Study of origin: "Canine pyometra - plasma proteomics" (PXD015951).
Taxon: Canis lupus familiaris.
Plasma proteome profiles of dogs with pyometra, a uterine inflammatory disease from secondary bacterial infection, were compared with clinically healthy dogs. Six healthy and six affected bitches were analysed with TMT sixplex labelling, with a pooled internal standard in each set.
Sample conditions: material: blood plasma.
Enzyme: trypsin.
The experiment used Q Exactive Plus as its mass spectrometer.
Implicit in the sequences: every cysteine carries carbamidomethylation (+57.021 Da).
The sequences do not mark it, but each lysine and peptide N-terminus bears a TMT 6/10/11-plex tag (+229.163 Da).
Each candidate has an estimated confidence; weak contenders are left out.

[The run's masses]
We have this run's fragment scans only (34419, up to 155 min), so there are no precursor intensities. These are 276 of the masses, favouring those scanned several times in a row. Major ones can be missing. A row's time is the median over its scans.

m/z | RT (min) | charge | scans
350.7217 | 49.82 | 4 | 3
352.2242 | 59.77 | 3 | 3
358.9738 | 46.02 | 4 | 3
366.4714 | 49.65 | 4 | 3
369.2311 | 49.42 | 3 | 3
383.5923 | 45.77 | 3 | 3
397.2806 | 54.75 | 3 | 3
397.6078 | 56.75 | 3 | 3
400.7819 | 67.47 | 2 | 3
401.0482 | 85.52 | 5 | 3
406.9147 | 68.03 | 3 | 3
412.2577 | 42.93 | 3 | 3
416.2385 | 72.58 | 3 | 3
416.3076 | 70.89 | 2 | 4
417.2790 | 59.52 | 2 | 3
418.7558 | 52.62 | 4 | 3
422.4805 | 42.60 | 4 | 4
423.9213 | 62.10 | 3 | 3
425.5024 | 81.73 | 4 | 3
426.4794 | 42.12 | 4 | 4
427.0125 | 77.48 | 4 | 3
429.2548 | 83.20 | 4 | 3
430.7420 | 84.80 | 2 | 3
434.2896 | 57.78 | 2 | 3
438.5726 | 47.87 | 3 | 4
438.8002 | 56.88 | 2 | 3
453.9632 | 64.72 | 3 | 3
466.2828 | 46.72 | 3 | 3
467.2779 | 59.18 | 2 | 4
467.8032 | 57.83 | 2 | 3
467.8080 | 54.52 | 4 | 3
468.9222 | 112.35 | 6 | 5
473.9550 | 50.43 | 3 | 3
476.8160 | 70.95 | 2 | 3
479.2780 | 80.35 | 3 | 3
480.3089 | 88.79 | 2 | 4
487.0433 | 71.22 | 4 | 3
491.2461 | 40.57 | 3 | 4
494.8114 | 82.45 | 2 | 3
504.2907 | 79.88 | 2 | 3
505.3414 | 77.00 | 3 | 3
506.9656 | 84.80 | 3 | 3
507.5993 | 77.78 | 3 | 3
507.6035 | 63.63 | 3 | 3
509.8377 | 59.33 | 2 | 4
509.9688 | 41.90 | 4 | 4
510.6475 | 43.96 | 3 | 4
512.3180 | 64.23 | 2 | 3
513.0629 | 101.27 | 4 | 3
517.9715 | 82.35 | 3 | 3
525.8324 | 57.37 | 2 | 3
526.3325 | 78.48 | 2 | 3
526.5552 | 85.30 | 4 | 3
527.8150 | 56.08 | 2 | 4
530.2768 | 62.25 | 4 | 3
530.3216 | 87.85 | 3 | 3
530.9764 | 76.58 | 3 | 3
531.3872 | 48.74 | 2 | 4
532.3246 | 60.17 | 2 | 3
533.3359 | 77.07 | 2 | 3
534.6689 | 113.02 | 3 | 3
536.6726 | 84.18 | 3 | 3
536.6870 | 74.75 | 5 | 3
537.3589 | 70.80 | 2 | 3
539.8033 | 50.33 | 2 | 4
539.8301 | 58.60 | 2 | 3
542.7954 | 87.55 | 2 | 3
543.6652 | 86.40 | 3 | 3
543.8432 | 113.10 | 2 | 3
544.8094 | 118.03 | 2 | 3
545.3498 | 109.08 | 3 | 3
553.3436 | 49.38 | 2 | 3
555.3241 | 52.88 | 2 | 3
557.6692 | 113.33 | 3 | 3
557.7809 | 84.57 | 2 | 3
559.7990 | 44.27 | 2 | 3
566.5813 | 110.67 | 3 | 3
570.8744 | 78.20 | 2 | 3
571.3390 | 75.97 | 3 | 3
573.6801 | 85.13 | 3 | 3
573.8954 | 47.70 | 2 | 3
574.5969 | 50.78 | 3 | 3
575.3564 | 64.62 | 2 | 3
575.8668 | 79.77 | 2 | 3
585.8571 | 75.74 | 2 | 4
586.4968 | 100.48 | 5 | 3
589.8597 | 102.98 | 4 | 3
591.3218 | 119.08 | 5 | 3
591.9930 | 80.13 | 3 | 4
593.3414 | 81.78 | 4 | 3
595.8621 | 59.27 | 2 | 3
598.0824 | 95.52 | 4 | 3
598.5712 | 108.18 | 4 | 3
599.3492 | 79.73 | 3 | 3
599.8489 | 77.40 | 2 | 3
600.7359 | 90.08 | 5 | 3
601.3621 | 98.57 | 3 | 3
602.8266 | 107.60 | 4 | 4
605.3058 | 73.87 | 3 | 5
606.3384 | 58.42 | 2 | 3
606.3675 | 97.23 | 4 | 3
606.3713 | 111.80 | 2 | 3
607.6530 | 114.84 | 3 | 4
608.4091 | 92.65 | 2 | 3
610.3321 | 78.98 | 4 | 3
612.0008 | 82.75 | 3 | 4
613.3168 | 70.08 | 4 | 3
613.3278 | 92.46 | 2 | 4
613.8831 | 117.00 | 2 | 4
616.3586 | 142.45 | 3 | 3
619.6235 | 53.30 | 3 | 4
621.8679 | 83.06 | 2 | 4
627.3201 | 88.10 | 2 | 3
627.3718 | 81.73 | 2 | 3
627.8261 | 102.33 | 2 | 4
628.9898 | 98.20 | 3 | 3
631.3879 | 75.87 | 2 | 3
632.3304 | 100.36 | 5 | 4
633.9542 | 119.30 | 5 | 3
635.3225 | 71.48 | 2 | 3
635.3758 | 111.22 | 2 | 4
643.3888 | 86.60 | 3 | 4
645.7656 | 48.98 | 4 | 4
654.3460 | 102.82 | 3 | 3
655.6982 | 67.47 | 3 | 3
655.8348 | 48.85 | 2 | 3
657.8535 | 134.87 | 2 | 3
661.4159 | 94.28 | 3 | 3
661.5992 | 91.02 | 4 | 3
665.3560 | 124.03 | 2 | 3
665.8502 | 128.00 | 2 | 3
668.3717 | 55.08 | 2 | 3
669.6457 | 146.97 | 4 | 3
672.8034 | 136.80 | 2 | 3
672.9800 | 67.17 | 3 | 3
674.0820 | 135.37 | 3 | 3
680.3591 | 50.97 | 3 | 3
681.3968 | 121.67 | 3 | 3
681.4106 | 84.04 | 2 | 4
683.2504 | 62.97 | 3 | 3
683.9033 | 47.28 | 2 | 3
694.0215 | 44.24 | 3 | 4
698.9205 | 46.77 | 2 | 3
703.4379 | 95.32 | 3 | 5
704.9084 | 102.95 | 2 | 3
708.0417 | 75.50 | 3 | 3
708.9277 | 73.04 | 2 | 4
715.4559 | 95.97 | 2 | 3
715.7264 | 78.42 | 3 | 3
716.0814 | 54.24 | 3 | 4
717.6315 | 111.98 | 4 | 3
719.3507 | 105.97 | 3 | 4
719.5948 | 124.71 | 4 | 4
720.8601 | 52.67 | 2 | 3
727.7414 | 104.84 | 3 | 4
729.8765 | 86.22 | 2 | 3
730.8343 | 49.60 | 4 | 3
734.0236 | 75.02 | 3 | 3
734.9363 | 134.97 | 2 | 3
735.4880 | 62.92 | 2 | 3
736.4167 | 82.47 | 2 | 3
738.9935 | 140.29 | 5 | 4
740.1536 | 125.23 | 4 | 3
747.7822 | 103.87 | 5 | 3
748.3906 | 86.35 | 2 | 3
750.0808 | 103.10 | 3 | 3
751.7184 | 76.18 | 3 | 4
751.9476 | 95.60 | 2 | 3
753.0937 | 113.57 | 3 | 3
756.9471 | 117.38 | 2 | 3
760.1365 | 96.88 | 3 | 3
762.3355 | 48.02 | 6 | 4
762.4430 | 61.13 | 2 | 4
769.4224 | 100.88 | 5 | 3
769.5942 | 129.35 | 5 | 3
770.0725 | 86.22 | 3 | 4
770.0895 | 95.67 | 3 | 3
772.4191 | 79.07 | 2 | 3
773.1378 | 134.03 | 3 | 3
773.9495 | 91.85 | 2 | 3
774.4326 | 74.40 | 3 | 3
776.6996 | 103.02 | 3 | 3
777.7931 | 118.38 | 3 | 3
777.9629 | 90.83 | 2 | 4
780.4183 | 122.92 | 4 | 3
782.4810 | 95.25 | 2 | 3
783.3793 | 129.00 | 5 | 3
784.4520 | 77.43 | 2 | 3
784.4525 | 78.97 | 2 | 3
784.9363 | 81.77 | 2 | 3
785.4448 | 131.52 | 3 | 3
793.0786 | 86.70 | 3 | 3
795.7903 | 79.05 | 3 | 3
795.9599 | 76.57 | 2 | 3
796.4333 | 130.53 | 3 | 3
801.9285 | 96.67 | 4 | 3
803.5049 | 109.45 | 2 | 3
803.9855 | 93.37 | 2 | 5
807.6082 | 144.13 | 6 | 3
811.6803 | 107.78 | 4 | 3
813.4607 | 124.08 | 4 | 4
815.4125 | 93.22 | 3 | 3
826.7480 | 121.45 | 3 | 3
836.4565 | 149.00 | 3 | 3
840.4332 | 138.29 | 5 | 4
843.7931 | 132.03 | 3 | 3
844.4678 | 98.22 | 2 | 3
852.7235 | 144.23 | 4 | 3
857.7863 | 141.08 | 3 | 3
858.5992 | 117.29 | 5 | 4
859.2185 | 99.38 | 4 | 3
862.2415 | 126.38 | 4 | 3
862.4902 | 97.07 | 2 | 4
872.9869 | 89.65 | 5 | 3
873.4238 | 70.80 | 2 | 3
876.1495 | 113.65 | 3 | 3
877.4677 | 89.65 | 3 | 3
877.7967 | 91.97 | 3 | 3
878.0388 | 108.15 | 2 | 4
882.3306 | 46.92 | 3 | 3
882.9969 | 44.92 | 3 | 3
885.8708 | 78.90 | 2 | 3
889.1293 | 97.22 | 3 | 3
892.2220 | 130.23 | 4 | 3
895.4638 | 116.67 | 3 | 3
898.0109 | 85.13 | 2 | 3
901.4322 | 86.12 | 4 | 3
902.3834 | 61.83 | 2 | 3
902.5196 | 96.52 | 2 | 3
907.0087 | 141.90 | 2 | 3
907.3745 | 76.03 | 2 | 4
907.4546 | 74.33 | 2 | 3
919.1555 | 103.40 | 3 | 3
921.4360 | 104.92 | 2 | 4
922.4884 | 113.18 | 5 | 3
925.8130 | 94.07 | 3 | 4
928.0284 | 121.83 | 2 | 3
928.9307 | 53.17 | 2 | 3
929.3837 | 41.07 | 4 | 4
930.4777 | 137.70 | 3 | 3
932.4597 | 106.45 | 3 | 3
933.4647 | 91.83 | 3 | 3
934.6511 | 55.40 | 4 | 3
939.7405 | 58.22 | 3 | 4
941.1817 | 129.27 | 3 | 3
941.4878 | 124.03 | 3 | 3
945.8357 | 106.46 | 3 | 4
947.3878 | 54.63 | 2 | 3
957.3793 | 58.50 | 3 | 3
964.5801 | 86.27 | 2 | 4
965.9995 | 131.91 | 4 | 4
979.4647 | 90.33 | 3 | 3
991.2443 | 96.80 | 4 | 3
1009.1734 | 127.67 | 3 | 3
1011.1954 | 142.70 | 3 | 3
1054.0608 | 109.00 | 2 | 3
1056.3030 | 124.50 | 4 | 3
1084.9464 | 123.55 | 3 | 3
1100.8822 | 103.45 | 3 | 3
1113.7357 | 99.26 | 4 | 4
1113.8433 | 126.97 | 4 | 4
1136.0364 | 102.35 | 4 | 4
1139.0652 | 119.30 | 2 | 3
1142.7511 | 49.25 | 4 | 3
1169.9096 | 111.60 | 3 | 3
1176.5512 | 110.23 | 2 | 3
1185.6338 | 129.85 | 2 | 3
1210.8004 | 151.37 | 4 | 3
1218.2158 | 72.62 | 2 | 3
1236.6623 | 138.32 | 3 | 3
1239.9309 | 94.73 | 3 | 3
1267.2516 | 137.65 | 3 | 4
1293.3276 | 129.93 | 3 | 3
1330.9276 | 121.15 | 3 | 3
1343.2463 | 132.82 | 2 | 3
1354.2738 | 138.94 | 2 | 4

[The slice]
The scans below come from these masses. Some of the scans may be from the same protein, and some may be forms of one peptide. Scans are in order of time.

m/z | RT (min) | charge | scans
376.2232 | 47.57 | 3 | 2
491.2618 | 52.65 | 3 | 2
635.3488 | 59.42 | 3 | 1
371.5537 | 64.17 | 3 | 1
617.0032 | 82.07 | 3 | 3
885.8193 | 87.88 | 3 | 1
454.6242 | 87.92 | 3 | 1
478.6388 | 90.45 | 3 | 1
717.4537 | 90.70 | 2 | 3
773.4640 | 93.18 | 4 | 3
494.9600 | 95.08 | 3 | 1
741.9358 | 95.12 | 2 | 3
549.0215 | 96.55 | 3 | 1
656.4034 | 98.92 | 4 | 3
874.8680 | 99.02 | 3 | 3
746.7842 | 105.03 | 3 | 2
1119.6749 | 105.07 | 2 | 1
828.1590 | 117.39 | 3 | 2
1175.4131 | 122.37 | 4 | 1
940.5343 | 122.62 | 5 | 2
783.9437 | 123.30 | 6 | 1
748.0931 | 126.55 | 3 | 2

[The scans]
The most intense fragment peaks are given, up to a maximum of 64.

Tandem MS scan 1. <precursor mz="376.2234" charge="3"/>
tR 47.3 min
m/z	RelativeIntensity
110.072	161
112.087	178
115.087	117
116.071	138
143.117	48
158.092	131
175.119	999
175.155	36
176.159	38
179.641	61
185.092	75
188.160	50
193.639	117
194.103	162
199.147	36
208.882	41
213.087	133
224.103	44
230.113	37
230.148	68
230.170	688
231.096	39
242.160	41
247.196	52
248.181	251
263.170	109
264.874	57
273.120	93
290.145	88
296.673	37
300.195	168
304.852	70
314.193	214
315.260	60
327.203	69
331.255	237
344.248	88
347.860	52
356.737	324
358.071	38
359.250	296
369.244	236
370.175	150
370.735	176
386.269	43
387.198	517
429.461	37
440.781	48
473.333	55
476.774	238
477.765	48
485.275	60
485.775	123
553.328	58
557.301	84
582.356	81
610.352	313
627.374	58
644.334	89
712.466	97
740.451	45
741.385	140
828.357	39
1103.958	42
Annotated peaks: y1 +R 175.12; y2 +D 290.15; y3 +P 387.20; y3²⁺ 194.10; y5 +GI 557.30; y6 +S 644.33; y7 +P 741.39; b1 +R 386.27; b1²⁺ 193.64; b4 +PSG 627.37; b4²⁺ 314.19; b5 +I 740.45; b5²⁺ 370.74; b7²⁺ +PD 476.77; y1-NH3 158.09; y2-NH3 273.12; y3-NH3 370.18; b3-NH3 553.33; b4-NH3 610.35; a5 712.47; internal PS 185.09; internal PD 213.09; imm(R-NH3) 112.09; tag ion 230.17
Leading candidate: RPSGIPDR
Estimated probability: 99%

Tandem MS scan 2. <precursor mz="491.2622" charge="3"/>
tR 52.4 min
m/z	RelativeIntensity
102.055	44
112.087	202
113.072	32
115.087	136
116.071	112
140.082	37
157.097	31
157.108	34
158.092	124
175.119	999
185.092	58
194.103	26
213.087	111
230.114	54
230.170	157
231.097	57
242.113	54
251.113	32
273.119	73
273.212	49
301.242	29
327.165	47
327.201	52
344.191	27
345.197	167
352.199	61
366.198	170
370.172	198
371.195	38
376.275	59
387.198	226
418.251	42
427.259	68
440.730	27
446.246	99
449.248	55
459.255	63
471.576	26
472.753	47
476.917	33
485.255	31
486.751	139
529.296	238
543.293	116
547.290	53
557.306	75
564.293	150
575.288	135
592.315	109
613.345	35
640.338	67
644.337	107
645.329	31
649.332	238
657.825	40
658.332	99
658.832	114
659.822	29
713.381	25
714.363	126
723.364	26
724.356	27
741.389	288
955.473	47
Compared with scan 1, the neutral mass is about 345.12 Da heavier. Recurring here: that scan's y1, y3, y3²⁺, y5, y6 and y7. Moved by the same mass, divided by the ion's charge: that scan's b1²⁺ to 366.20 (b4²⁺ here), b4²⁺ to 486.75 (b7²⁺ here), b5²⁺ to 543.29 (b8²⁺ here), b7²⁺ to 649.33 (b10²⁺ here).
Annotated peaks: y1 +R 175.12; y3 +PD 387.20; y3²⁺ 194.10; y5 +GI 557.31; y6 +S 644.34; y7 +P 741.39; y7²⁺ 371.20; y8²⁺ +R 449.25; y10²⁺ +TE 564.29; b1 +D 345.20; b2 +T 446.25; b3 +E 575.29; b4²⁺ +R 366.20; b7²⁺ +PSG 486.75; b8²⁺ +I 543.29; b10²⁺ +PD 649.33; y1-H2O 157.11; y1-NH3 158.09; y2-NH3 273.12; y3-NH3 370.17; y7-NH3 724.36; y8-NH3²⁺ 440.73; b4-H2O 713.38; b4-NH3 714.36; b7-NH3 955.47; a2 418.25; a3 547.29; precursor-H2O³⁺ 485.26; internal PS-CO 157.10; internal PS 185.09; internal PD 213.09; internal TE 231.10; internal PSG 242.11; imm(E) 102.06; imm(R-NH3) 112.09; tag ion 230.17
Leading candidate: DTERPSGIPDR
Estimated probability: 99%

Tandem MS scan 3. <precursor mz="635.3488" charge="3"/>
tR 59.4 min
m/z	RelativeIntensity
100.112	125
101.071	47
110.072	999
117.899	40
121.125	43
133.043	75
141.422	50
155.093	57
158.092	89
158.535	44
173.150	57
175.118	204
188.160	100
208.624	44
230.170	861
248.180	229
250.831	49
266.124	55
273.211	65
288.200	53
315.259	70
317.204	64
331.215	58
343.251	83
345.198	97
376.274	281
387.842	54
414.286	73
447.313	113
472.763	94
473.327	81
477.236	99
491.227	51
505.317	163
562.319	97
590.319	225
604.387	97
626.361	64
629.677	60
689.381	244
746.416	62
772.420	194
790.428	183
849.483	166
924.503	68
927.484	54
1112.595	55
Annotated peaks: y1 +K 376.27; y2 +E 505.32; y3 +V 604.39; y6 +GST 849.48; b1 +S 317.20; b2 +C 477.24; b3 +L 590.32; b4 +V 689.38; b5 +T 790.43; b6 +H 927.48; b5-H2O 772.42; a3 562.32; precursor-NH3³⁺ 629.68; internal HQ 266.12; imm(Q) 101.07; imm(H) 110.07; imm(C(cam)) 133.04; tag ion 230.17
Leading candidate: SCLVTHQGSTVEK
Estimated probability: 99%

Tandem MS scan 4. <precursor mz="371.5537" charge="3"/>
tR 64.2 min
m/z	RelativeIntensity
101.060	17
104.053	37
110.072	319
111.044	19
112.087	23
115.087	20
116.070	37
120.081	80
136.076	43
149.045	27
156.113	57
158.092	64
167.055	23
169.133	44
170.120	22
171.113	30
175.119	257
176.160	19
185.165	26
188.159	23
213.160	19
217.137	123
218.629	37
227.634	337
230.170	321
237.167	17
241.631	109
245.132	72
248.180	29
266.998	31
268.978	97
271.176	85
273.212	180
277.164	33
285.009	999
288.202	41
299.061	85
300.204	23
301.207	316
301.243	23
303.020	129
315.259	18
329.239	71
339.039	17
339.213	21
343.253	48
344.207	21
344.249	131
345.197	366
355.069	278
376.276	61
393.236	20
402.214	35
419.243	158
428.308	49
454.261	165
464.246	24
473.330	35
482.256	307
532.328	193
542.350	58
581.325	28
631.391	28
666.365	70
Annotated peaks: y1 +R 175.12; y2 +L 288.20; y3 +M 419.24; y4 +I 532.33; y5 +V 631.39; b1 +D 345.20; b2 +H 482.26; b2²⁺ 241.63; b3 +V 581.33; y1-NH3 158.09; y2-NH3 271.18; y3-NH3 402.21; b2-H2O 464.25; a2 454.26; imm(M) 104.05; imm(H) 110.07; imm(R-NH3) 112.09; tag ion 230.17
Leading candidate: DHVIMLR
Estimated probability: 99%

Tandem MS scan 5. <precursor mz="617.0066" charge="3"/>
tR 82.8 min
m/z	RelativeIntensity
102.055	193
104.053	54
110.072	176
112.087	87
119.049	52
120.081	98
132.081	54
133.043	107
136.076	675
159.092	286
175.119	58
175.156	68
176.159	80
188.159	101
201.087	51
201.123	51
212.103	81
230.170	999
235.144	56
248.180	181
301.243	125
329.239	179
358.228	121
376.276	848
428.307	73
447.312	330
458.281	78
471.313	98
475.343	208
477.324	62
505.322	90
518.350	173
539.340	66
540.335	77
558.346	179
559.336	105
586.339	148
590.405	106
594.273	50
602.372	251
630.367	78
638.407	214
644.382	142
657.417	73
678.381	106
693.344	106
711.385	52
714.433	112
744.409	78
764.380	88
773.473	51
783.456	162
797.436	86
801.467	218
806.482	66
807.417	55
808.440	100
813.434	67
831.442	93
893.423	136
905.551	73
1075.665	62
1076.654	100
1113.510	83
Annotated peaks: y1 +K 376.28; y2 +E 505.32; y3 +P 602.37; b2 +EV 458.28; b4 +TA 630.37; b5 +N 744.41; b6 +S 831.44; b6-H2O 813.43; imm(E) 102.06; imm(W) 159.09; tag ion 230.17
Leading candidate: EVTANSVWEPEK picked at isotope +2
Estimated probability: 98%

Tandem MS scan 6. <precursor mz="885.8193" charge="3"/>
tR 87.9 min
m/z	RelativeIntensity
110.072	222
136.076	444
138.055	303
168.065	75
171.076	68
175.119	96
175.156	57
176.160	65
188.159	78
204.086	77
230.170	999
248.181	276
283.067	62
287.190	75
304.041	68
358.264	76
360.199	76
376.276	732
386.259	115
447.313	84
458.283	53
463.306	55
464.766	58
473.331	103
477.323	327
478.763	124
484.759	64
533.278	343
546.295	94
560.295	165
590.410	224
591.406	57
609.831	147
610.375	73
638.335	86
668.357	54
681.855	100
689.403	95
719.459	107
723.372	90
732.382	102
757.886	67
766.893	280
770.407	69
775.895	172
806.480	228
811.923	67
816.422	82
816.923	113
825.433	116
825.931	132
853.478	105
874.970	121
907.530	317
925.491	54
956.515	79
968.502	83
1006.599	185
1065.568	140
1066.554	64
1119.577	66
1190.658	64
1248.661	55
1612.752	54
Annotated peaks: y1 +K 376.28; y2 +T 477.32; y3 +L 590.41; y4 +E 719.46; y5 +S 806.48; y6 +T 907.53; y7 +V 1006.60; b6 956.52; b6²⁺ 478.76; b7 +Y 1119.58; b7²⁺ 560.30; b8²⁺ +V 609.83; b9²⁺ +G 638.34; b10²⁺ +S 681.86; b11²⁺ +T 732.38; b12²⁺ +S 775.90; b13²⁺ +V 825.43; b14²⁺ +V 874.97; b15²⁺ +T 925.49; y1-H2O 358.26; y3-NH3²⁺ 287.19; b11-H2O²⁺ 723.37; b12-H2O²⁺ 766.89; b13-H2O²⁺ 816.42; b13-NH3²⁺ 816.92; imm(Y) 136.08; tag ion 230.17; b13²⁺ iso1 825.93
Leading candidate: NREPVMYVGSTSVVTSELTK
Estimated probability: 99%

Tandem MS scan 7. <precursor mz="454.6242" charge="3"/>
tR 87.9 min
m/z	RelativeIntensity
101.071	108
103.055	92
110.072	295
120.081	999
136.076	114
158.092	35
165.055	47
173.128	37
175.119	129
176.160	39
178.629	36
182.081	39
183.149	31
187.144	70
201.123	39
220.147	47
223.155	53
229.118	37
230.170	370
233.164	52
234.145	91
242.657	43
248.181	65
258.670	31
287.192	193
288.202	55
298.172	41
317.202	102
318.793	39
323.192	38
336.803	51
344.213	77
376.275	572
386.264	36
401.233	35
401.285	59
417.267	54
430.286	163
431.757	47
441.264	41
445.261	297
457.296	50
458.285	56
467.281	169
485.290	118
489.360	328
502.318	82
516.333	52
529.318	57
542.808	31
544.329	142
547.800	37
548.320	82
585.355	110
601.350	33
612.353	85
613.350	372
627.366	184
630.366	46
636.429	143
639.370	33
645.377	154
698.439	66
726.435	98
Annotated peaks: y1 +K 376.28; y2 +I 489.36; y3 +F 636.43; b1 +G 287.19; b3 +PT 485.29; b4 +Q 613.35; b5 +L 726.44; b3-H2O 467.28; a3 457.30; a4 585.36; a5 698.44; imm(Q) 101.07; imm(F) 120.08; tag ion 230.17
Leading candidate: GPTQLFIK
Estimated probability: 99%

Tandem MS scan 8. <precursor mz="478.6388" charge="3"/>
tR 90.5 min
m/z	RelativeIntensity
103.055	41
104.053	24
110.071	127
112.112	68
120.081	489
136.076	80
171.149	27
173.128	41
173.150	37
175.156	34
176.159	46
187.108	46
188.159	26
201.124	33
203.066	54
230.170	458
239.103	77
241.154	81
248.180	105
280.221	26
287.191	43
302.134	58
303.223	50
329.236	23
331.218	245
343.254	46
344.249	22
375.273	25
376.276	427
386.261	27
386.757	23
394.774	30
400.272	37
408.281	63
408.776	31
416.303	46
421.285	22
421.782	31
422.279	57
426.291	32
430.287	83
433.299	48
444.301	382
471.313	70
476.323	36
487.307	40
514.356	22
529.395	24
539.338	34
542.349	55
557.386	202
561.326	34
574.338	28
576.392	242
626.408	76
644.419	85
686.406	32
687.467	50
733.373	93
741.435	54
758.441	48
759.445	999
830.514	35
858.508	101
Annotated peaks: y1 +K 376.28; y3 +VT 576.39; b1 +T 331.22; b2 +L 444.30; b3 +L 557.39; b4 +S 644.42; b5 +D 759.45; b6 +V 858.51; b2-H2O 426.29; b4-H2O 626.41; b5-H2O 741.44; a1 303.22; a2 416.30; a3 529.40; a6 830.51; internal LS-CO 173.13; internal LS 201.12; internal SD 203.07; internal SDV 302.13; tag ion 230.17
Leading candidate: TLLSDVVTK
Estimated probability: 99%

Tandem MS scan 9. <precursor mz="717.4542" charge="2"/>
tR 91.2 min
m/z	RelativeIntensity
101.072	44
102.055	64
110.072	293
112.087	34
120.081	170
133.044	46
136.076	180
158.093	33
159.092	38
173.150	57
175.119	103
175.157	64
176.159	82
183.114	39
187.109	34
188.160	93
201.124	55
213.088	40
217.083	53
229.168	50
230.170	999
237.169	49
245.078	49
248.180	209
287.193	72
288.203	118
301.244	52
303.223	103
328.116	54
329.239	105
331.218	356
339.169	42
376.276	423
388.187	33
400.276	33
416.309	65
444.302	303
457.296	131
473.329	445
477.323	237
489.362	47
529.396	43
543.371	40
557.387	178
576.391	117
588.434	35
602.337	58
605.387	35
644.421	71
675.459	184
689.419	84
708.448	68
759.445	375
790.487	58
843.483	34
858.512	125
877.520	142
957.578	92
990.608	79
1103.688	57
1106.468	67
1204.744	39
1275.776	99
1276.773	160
The same neutral mass as scan 8, at another charge. The peaks in common include scan 8's b1, b2, b3, b4, b5, b6, y1 and y3.
Annotated peaks: y1 +K 376.28; y2 +T 477.32; y3 +V 576.39; y4 +V 675.46; y5 +D 790.49; y6 +S 877.52; y7 +L 990.61; y8 +L 1103.69; b1 +T 331.22; b2 +L 444.30; b3 +L 557.39; b4 +S 644.42; b5 +D 759.45; b6 +V 858.51; b7 +V 957.58; a1 303.22; a2 416.31; a3 529.40; precursor-H2O²⁺ 708.45; tag ion 230.17
Leading candidate: TLLSDVVTK
Estimated probability: 99%

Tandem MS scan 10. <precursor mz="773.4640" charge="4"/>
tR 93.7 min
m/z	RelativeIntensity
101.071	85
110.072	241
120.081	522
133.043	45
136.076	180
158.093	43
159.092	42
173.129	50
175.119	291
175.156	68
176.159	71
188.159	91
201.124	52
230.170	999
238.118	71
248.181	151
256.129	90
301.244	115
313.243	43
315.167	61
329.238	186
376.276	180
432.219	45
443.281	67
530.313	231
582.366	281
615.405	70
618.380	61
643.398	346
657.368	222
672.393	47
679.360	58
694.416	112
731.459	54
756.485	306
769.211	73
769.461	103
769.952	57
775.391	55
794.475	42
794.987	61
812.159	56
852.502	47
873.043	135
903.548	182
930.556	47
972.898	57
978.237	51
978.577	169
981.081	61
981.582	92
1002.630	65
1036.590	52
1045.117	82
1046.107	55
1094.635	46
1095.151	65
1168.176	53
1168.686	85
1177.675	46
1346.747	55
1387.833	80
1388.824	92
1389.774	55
Annotated peaks: y1 +R 175.12; y6 657.37; y8 +YK 1177.68; y10 +PI 1387.83; y10²⁺ 694.42; y11²⁺ +K 873.04; y11³⁺ 582.37; y12²⁺ +D 930.56; y13²⁺ +T 981.08; y14²⁺ +Q 1045.12; y15²⁺ +V 1094.64; y16²⁺ +F 1168.18; b1 +V 329.24; b2 +N 443.28; b3 +S 530.31; b4 +L 643.40; b5 +I 756.49; b6 +F 903.55; b10 1346.75; b11²⁺ +K 852.50; b15³⁺ 812.16; b20³⁺ 972.90; y1-NH3 158.09; y14-NH3²⁺ 1036.59; a1 301.24; a4 615.41; precursor-NH3⁴⁺ 769.21; internal SL-CO 173.13; internal SL 201.12; internal NSL 315.17; internal YKP 618.38; internal KPIY 731.46; imm(Q) 101.07; imm(F) 120.08; imm(Y) 136.08; tag ion 230.17; precursor-NH3⁴⁺ iso1 769.46; y13²⁺ iso1 981.58; y16²⁺ iso1 1168.69
Leading candidate: VNSLIFVQTDKPIYKPGQTVR
Estimated probability: 99%

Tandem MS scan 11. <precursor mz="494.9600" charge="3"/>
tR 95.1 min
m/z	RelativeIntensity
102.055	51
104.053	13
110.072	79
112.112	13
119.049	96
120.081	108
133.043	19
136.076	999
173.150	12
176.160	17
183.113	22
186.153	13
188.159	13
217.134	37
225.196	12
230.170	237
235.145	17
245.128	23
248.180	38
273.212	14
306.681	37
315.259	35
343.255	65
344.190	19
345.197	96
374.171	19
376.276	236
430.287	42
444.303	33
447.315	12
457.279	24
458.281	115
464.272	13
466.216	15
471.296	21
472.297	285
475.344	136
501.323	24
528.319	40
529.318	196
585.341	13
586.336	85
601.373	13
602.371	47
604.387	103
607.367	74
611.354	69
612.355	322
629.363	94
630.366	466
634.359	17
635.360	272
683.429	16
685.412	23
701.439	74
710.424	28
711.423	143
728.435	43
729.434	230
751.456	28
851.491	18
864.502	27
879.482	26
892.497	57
Annotated peaks: y1 +K 376.28; y2 +V 475.34; y3 +E 604.39; y4 +F 751.46; b1 +I 343.26; b2 +E 472.30; b3 +Y 635.36; b5 +PF 879.48; a1 315.26; a2 444.30; a3 607.37; a5 851.49; internal PF-CO 217.13; internal PF 245.13; internal PFE 374.17; imm(E) 102.06; imm(F) 120.08; imm(Y) 136.08; tag ion 230.17
Leading candidate: IEYPFEVK
Estimated probability: 99%

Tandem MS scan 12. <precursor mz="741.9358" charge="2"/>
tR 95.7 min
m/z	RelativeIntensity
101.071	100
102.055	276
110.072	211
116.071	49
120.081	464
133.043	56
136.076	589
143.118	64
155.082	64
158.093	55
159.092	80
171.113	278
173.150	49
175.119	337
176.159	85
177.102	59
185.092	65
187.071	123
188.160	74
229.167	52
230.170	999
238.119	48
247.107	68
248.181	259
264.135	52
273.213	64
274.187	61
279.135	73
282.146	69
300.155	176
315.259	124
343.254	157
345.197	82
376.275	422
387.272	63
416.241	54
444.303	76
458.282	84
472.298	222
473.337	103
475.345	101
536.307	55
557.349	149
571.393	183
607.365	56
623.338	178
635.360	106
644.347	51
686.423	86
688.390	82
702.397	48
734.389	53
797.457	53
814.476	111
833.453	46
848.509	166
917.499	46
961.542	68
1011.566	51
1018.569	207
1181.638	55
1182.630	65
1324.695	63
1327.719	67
Same neutral mass as scan 11, in a different charge state. The peaks in common include scan 11's b1, b2, b3, y1 and y2.
Annotated peaks: y1 +K 376.28; y2 +V 475.35; y5 +PFE 848.51; y6 +Y 1011.57; b1 +I 343.25; b2 +E 472.30; b3 +Y 635.36; y5-NH3²⁺ 416.24; a1 315.26; a2 444.30; a3 607.37; imm(E) 102.06; imm(F) 120.08; imm(Y) 136.08; tag ion 230.17
Leading candidate: IEYPFEVK
Estimated probability: 95%

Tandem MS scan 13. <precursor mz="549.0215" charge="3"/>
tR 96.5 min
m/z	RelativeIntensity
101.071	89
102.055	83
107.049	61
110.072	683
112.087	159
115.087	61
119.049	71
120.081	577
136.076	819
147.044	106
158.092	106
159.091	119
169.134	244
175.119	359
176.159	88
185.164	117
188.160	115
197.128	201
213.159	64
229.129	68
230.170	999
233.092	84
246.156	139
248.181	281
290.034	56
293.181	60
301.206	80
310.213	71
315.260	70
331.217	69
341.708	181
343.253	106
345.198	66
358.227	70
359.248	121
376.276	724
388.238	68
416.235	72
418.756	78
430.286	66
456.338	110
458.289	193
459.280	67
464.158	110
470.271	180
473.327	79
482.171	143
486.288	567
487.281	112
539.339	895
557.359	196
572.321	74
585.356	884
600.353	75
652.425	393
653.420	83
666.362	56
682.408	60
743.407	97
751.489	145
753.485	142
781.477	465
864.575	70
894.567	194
Annotated peaks: y1 +K 376.28; y2 +Y 539.34; y3 +I 652.43; y4 +V 751.49; y5 +L 864.58; b1 +A 301.21; b2 +G 358.23; b3 +Q 486.29; b4 +V 585.36; b5 +P 682.41; b6 +V 781.48; b7 +L 894.57; y1-NH3 359.25; a3 458.29; a4 557.36; a6 753.49; internal VP-CO 169.13; internal VL-CO 185.16; internal VP 197.13; internal VL 213.16; internal PVL 310.21; imm(Q) 101.07; imm(Y) 136.08; tag ion 230.17
Leading candidate: AGQVPVLVIYK
Estimated probability: 99%

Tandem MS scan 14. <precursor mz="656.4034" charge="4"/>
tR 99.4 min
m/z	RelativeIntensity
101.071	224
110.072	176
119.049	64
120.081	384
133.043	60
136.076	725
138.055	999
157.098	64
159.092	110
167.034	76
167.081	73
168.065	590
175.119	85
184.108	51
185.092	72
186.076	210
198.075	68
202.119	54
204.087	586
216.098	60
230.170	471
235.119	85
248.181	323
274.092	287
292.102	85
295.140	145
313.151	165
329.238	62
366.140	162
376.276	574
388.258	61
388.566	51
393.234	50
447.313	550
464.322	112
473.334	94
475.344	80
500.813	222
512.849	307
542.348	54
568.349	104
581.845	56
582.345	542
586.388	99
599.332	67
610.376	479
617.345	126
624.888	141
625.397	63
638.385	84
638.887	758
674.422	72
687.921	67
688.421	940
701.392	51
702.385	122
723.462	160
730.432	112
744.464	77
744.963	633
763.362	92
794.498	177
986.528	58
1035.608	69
Annotated peaks: y1 +K 376.28; y2 +A 447.31; y3 +Y 610.38; y4 +L 723.46; y7 +PSQ 1035.61; b3²⁺ +TSK 388.26; b5²⁺ +PQ 500.81; b6²⁺ +Y 582.35; b7²⁺ +L 638.89; b8²⁺ +V 688.42; b9²⁺ +L 744.96; b10²⁺ +V 794.50; internal PS-CO 157.10; internal PS-H2O 167.08; internal PS 185.09; internal SQ 216.10; internal PSQ-H2O 295.14; internal PSQ 313.15; internal SKP 542.35; imm(Q) 101.07; imm(Y) 136.08; tag ion 230.17
Leading candidate: TSKPQYLVLVPSQLYAK
Estimated probability: 99%

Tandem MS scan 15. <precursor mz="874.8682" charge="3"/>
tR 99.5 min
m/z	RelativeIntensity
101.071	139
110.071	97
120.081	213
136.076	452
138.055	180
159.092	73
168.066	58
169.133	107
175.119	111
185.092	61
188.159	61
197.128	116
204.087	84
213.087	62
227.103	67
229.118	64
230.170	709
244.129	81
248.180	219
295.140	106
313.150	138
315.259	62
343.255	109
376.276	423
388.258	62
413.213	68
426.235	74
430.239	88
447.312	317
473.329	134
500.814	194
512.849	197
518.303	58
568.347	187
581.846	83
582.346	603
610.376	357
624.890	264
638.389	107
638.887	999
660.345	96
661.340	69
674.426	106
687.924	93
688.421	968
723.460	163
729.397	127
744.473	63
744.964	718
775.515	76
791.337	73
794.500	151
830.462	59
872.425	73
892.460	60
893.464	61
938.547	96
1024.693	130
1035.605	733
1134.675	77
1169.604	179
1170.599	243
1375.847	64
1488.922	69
The same neutral mass as scan 14, at another charge and at about the same time. Shared peaks include scan 14's b8²⁺, b9²⁺, b10²⁺, y1, y2, y3, y4 and y7.
Annotated peaks: y1 +K 376.28; y2 +A 447.31; y3 +Y 610.38; y4 +L 723.46; y6 +SQ 938.55; y7 +P 1035.61; y7²⁺ 518.30; y8 +V 1134.68; b3 +TSK 775.52; b3²⁺ 388.26; b5²⁺ +PQ 500.81; b6²⁺ +Y 582.35; b7²⁺ +L 638.89; b8 +V 1375.85; b8²⁺ 688.42; b9 +L 1488.92; b9²⁺ 744.96; b10²⁺ +V 794.50; internal VP-CO 169.13; internal PS 185.09; internal VP 197.13; internal PSQ-H2O 295.14; internal PSQ 313.15; internal PSQL 426.24; imm(Q) 101.07; imm(Y) 136.08; tag ion 230.17
Leading candidate: TSKPQYLVLVPSQLYAK
Estimated probability: 99%

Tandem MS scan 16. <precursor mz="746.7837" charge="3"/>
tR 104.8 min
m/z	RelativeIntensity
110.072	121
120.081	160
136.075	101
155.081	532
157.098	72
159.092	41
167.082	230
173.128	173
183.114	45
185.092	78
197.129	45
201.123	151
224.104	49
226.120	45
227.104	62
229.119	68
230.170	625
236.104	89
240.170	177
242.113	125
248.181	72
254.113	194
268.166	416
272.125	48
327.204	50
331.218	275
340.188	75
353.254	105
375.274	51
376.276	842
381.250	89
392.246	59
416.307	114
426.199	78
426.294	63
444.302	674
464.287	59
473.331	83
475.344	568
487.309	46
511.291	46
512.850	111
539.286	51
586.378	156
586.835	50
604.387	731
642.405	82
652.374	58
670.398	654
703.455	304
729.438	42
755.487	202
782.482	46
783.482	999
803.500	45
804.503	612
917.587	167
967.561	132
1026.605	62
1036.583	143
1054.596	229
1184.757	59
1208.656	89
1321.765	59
Annotated peaks: y1 +K 376.28; y2 +V 475.34; y3 +E 604.39; y4 +V 703.46; y5 +T 804.50; y6 +I 917.59; b1 +T 331.22; b2 +I 444.30; b4 +PE 670.40; b5 +L 783.48; b7 +PS 967.56; b8 +S 1054.60; b11 +PGL 1321.77; y3-H2O 586.38; b2-H2O 426.29; b8-H2O 1036.58; a2 416.31; a4 642.41; a5 755.49; a8 1026.61; internal PG 155.08; internal PS-CO 157.10; internal PS-H2O 167.08; internal TV-CO 173.13; internal TV-H2O 183.11; internal PS 185.09; internal TV 201.12; internal SPG-H2O 224.10; internal PE 227.10; internal VE 229.12; internal SPG 242.11; internal PSS-H2O 254.11; internal PGL 268.17; internal PSS 272.13; internal IPE 340.19; internal PGLI 381.25; internal PSSPG 426.20; internal PSSPGL 539.29; tag ion 230.17
Leading candidate: TIPELPSSPGLITVEVK
Estimated probability: 99%

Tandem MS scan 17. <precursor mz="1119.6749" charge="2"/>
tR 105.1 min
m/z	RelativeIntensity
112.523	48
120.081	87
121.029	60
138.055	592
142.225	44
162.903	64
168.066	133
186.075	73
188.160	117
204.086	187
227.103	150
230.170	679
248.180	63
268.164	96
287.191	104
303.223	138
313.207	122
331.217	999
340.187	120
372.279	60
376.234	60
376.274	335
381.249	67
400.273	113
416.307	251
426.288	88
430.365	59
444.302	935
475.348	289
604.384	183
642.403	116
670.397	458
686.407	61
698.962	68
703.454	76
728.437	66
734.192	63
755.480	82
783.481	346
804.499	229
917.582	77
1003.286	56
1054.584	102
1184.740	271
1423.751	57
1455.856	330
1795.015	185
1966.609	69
The same neutral mass as scan 16, in a different charge state and at about the same time. The peaks in common include scan 16's b5, b8, y1, y2, y3, y4, y5 and y6.
Annotated peaks: y1 +K 376.27; y2 +V 475.35; y3 +E 604.38; y4 +V 703.45; y5 +T 804.50; y6 +I 917.58; y9 +PGL 1184.74; y12 +PSS 1455.86; y12²⁺ 728.44; y15 +PEL 1795.02; b1 +T 331.22; b2 +I 444.30; b4 +PE 670.40; b5 +L 783.48; b8 +PSS 1054.58; b2-H2O 426.29; a1 303.22; a2 416.31; a4 642.40; a5 755.48; internal PE 227.10; internal PGL 268.16; internal IPE 340.19; internal PGLI 381.25; tag ion 230.17
Leading candidate: TIPELPSSPGLITVEVK
Estimated probability: 99%

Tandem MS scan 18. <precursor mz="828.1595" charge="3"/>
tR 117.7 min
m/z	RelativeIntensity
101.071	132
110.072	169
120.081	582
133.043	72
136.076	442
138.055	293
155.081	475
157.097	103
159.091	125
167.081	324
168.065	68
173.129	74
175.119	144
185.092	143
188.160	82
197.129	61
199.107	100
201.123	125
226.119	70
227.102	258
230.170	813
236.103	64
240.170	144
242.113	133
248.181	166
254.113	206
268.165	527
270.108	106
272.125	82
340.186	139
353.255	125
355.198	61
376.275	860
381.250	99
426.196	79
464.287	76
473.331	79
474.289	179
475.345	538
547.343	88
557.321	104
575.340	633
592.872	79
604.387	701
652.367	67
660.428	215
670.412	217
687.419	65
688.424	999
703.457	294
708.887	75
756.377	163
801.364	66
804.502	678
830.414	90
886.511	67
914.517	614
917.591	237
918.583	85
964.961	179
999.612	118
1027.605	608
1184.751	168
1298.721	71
Relative to scan 17, the neutral mass is about 244.12 Da heavier. Recurring here: that scan's y1, y2, y3, y4, y5, y6 and y9. Moved by the same mass: that scan's b1 to 575.34 (b3 here), b2 to 688.42 (b4 here), b4 to 914.52 (b6 here), b5 to 1027.61 (b7 here), b8 to 1298.72 (b10 here).
Annotated peaks: y1 +K 376.28; y2 +V 475.35; y3 +E 604.39; y4 +V 703.46; y5 +T 804.50; y6 +I 917.59; y9 +PGL 1184.75; y9²⁺ 592.87; b2 +PF 474.29; b3 +T 575.34; b4 +I 688.42; b6 +PE 914.52; b7 +L 1027.61; b10 +PSS 1298.72; b4-H2O 670.41; a3 547.34; a4 660.43; a7 999.61; internal PG 155.08; internal PS-CO 157.10; internal PS-H2O 167.08; internal TV-CO 173.13; internal PS 185.09; internal PE-CO 199.11; internal TV 201.12; internal PE 227.10; internal SPG 242.11; internal PSS-H2O 254.11; internal PGL 268.17; internal PSS 272.13; internal IPE 340.19; internal SPGL 355.20; internal PGLI 381.25; internal PSSPG 426.20; imm(F) 120.08; tag ion 230.17
Leading candidate: PFTIPELPSSPGLITVEVK
Estimated probability: 99%

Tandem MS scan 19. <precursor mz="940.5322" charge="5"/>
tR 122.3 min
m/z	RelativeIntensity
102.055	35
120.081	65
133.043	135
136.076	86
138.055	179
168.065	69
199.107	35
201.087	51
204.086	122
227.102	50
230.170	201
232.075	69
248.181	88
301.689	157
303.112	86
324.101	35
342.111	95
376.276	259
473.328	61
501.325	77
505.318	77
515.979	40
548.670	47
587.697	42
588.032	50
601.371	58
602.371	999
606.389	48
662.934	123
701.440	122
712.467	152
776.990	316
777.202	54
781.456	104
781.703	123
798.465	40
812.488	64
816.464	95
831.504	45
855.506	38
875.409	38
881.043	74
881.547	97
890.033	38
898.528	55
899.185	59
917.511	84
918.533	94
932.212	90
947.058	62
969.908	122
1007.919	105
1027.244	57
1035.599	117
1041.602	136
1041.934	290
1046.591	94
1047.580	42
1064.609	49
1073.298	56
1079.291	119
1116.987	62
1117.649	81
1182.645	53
Annotated peaks: y1 +K 376.28; y2 +E 505.32; y3 +P 602.37; y3²⁺ 301.69; y4 +V 701.44; y5 +D 816.46; y6 +T 917.51; b5²⁺ 501.33; b7²⁺ +PL 606.39; b8²⁺ +L 662.93; b9²⁺ +V 712.47; b10²⁺ +E 776.99; b12²⁺ +PE 890.03; b13²⁺ +G 918.53; b16³⁺ +IEK 812.49; b17³⁺ +E 855.51; b18³⁺ +E 898.53; b19³⁺ +T 932.21; b20³⁺ +L 969.91; b21³⁺ +N 1007.92; b22³⁺ +T 1041.60; b23³⁺ +L 1079.29; b24³⁺ +L 1116.99; y5-H2O 798.47; b12-H2O²⁺ 881.04; internal EP-CO 199.11; internal AE 201.09; internal EP 227.10; internal CA 232.08; internal CAA 303.11; imm(E) 102.06; imm(C(cam)) 133.04; tag ion 230.17; b12-H2O²⁺ iso1 881.55; b22³⁺ iso1 1041.93
Leading candidate: DTVVKPLLVEPEGIEKEETLNTLLCAAETDVPEK picked at isotope +2
Estimated probability: 95%

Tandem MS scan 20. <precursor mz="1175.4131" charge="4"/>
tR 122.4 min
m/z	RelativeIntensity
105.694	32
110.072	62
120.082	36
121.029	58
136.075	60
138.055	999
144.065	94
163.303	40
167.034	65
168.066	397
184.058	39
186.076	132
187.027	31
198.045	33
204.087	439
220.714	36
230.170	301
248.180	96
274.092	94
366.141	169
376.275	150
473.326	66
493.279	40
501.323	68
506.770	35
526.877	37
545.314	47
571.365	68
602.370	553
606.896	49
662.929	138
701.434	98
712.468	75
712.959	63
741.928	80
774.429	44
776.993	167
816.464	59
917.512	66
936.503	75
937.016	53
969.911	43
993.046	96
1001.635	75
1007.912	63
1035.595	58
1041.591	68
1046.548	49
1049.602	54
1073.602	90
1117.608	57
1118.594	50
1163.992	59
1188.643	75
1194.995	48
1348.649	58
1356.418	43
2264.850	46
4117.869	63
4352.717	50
Annotated peaks: y1 +K 376.28; y3 +PE 602.37; y4 +V 701.43; y5 +D 816.46; y6 +T 917.51; y7 +E 1046.55; y8 +A 1117.61; y9 +A 1188.64; y10 +C 1348.65; b3 +DTV 545.31; b5 +VK 1001.64; b5²⁺ 501.32; b8²⁺ +PLL 662.93; b9²⁺ +V 712.47; b10²⁺ +E 776.99; b20³⁺ 969.91; b21³⁺ +N 1007.91; b22³⁺ +T 1041.59; tag ion 230.17
Leading candidate: DTVVKPLLVEPEGIEKEETLNTLLCAAETDVPEK picked at isotope +2
Estimated probability: 95%

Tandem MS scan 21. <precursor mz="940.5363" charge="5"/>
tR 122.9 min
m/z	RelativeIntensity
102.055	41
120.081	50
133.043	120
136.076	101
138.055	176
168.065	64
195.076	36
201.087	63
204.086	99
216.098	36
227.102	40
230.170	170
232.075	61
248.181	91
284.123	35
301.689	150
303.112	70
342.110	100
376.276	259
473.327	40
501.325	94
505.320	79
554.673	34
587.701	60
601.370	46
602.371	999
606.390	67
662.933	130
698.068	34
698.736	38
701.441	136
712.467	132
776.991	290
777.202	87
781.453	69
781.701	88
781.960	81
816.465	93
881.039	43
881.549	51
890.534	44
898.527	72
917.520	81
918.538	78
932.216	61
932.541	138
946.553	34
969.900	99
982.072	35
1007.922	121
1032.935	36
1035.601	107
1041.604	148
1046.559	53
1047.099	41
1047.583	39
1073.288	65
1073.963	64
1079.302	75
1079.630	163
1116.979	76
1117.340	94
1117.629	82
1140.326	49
Annotated peaks: y1 +K 376.28; y2 +E 505.32; y3 +P 602.37; y3²⁺ 301.69; y4 +V 701.44; y5 +D 816.47; y6 +T 917.52; y7 +E 1046.56; b5²⁺ 501.33; b7²⁺ +PL 606.39; b8²⁺ +L 662.93; b9²⁺ +V 712.47; b10²⁺ +E 776.99; b13²⁺ +PEG 918.54; b18³⁺ 898.53; b19³⁺ +T 932.22; b20³⁺ +L 969.90; b21³⁺ +N 1007.92; b22³⁺ +T 1041.60; b23³⁺ +L 1079.30; b24³⁺ +L 1116.98; b12-H2O²⁺ 881.04; internal AE 201.09; internal NT 216.10; internal EP 227.10; internal CA 232.08; internal PEG 284.12; internal CAA 303.11; imm(E) 102.06; imm(C(cam)) 133.04; tag ion 230.17; b23³⁺ iso1 1079.63
Leading candidate: DTVVKPLLVEPEGIEKEETLNTLLCAAETDVPEK picked at isotope +2
Estimated probability: 85%
Runners-up: DTVVKPLLVEPEGIEKEETLN(deam)TLLCAAETDVPEK picked at isotope +1 5%

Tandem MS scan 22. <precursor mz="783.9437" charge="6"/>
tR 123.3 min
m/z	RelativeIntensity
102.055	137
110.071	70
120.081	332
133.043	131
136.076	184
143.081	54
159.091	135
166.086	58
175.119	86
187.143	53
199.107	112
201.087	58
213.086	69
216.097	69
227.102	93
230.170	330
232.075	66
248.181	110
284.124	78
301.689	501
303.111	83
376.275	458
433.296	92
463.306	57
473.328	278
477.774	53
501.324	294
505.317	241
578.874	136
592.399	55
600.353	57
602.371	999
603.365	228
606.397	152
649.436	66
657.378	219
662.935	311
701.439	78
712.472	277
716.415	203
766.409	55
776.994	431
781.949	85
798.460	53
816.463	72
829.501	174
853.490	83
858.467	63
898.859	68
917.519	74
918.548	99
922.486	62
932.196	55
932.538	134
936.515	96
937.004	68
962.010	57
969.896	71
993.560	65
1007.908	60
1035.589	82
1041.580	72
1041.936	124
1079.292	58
Annotated peaks: y1 +K 376.28; y2 +E 505.32; y3 +P 602.37; y3²⁺ 301.69; y4 +V 701.44; y5 +D 816.46; y6 +T 917.52; b5²⁺ 501.32; b7²⁺ +PL 606.40; b8²⁺ +L 662.94; b9²⁺ +V 712.47; b10²⁺ +E 776.99; b13²⁺ +PEG 918.55; b19³⁺ 932.20; b20³⁺ +L 969.90; b21³⁺ +N 1007.91; b22³⁺ +T 1041.58; b23³⁺ +L 1079.29; y5-H2O 798.46; internal AA 143.08; internal EP-CO 199.11; internal AE 201.09; internal NT 216.10; internal EP 227.10; internal CA 232.08; internal PEG 284.12; internal CAA 303.11; imm(E) 102.06; imm(C(cam)) 133.04; tag ion 230.17; b19³⁺ iso1 932.54
Leading candidate: DTVVKPLLVEPEGIEKEETLNTLLCAAETDVPEK picked at isotope +2
Estimated probability: 95%

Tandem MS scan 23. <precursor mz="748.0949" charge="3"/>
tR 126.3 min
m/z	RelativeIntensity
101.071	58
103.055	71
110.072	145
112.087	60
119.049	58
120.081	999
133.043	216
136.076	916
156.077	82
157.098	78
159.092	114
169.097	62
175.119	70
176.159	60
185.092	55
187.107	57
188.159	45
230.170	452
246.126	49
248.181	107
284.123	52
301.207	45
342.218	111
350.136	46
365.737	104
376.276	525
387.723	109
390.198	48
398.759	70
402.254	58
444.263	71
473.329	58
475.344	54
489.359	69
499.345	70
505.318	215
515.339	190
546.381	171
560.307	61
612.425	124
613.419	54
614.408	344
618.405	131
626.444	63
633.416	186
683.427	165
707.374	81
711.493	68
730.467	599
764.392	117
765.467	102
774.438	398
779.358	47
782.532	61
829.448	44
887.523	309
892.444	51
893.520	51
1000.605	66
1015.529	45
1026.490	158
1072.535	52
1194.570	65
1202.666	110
Annotated peaks: y1 +K 376.28; y2 +L 489.36; y3 +G 546.38; y4 +S 633.42; y5 +P 730.47; y5²⁺ 365.74; b1 +A 301.21; b2 +T 402.25; b3 +L 515.34; b4 +V 614.41; b5 +C 774.44; b6 +L 887.52; b7 +I 1000.61; b9 +SD 1202.67; internal PS-CO 157.10; internal PS 185.09; internal SDF 350.14; imm(F) 120.08; imm(C(cam)) 133.04; imm(Y) 136.08; tag ion 230.17
Leading candidate: ATLVCLISDFYPSGLK
Estimated probability: 99%

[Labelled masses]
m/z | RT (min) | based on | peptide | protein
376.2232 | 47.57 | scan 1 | RPSGIPDR | Ig-like domain-containing protein (A0A8P0TMN6)
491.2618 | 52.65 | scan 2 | DTERPSGIPDR | Ig-like domain-containing protein (A0A8P0TMN6)
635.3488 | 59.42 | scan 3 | SCLVTHQGSTVEK | Ig-like domain-containing protein (A0A8C0RQD0)
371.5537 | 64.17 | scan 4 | DHVIMLR | C1S
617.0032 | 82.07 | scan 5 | EVTANSVWEPEK picked at isotope +2 | C1S
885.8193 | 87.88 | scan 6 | NREPVMYVGSTSVVTSELTK | C1S
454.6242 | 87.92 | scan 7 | GPTQLFIK | Pregnancy zone protein-like (A0A8C0NZB9)
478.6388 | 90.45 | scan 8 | TLLSDVVTK | Pregnancy zone protein-like (A0A8C0NZB9)
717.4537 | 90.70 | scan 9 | TLLSDVVTK | Pregnancy zone protein-like (A0A8C0NZB9)
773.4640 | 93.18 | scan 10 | VNSLIFVQTDKPIYKPGQTVR | a variant or close relative of Pregnancy zone protein-like (A0A8C0NZB9)
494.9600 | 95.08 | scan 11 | IEYPFEVK | a variant or close relative of Pregnancy zone protein-like (A0A8C0NZB9)
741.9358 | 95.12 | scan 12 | IEYPFEVK | a variant or close relative of Pregnancy zone protein-like (A0A8C0NZB9)
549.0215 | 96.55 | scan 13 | AGQVPVLVIYK | Ig-like domain-containing protein (A0A8P0TMN6)
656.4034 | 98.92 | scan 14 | TSKPQYLVLVPSQLYAK | Pregnancy zone protein-like (A0A8C0NZB9)
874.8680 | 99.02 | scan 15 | TSKPQYLVLVPSQLYAK | Pregnancy zone protein-like (A0A8C0NZB9)
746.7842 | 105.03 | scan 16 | TIPELPSSPGLITVEVK | Pregnancy zone protein-like (A0A8C0NZB9)
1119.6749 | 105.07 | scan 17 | TIPELPSSPGLITVEVK | Pregnancy zone protein-like (A0A8C0NZB9)
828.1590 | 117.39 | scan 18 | PFTIPELPSSPGLITVEVK | Pregnancy zone protein-like (A0A8C0NZB9)
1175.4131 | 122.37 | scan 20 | DTVVKPLLVEPEGIEKEETLNTLLCAAETDVPEK picked at isotope +2 | a variant or close relative of Pregnancy zone protein-like (A0A8C0NZB9)
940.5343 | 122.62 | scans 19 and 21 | DTVVKPLLVEPEGIEKEETLNTLLCAAETDVPEK picked at isotope +2 | a variant or close relative of Pregnancy zone protein-like (A0A8C0NZB9)
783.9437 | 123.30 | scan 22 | DTVVKPLLVEPEGIEKEETLNTLLCAAETDVPEK picked at isotope +2 | a variant or close relative of Pregnancy zone protein-like (A0A8C0NZB9)
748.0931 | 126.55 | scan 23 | ATLVCLISDFYPSGLK | Ig-like domain-containing protein (A0A8C0RQD0)

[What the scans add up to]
- Scans 1, 2 and 13: 3 peptides of Ig-like domain-containing protein (A0A8P0TMN6). These scans cover residues 104-125 of its 248 residues.
- Scans 3 and 23: 2 peptides of Ig-like domain-containing protein (A0A8C0RQD0). These scans cover residues 159-174 and 221-233 of its 241 residues.
- Scans 4, 5 and 6: 3 peptides of Complement C1s subcomponent (C1S, A0A8I3PUL5). These scans cover residues 304-315, 487-506 and 584-590 of its 696 residues.
- Scans 7, 8, 9, 10, 11, 12, 14, 15, 16, 17, 18, 19, 20, 21 and 22: 8 peptides of Pregnancy zone protein-like (LOC611458, A0A8C0NZB9) or of its close relatives.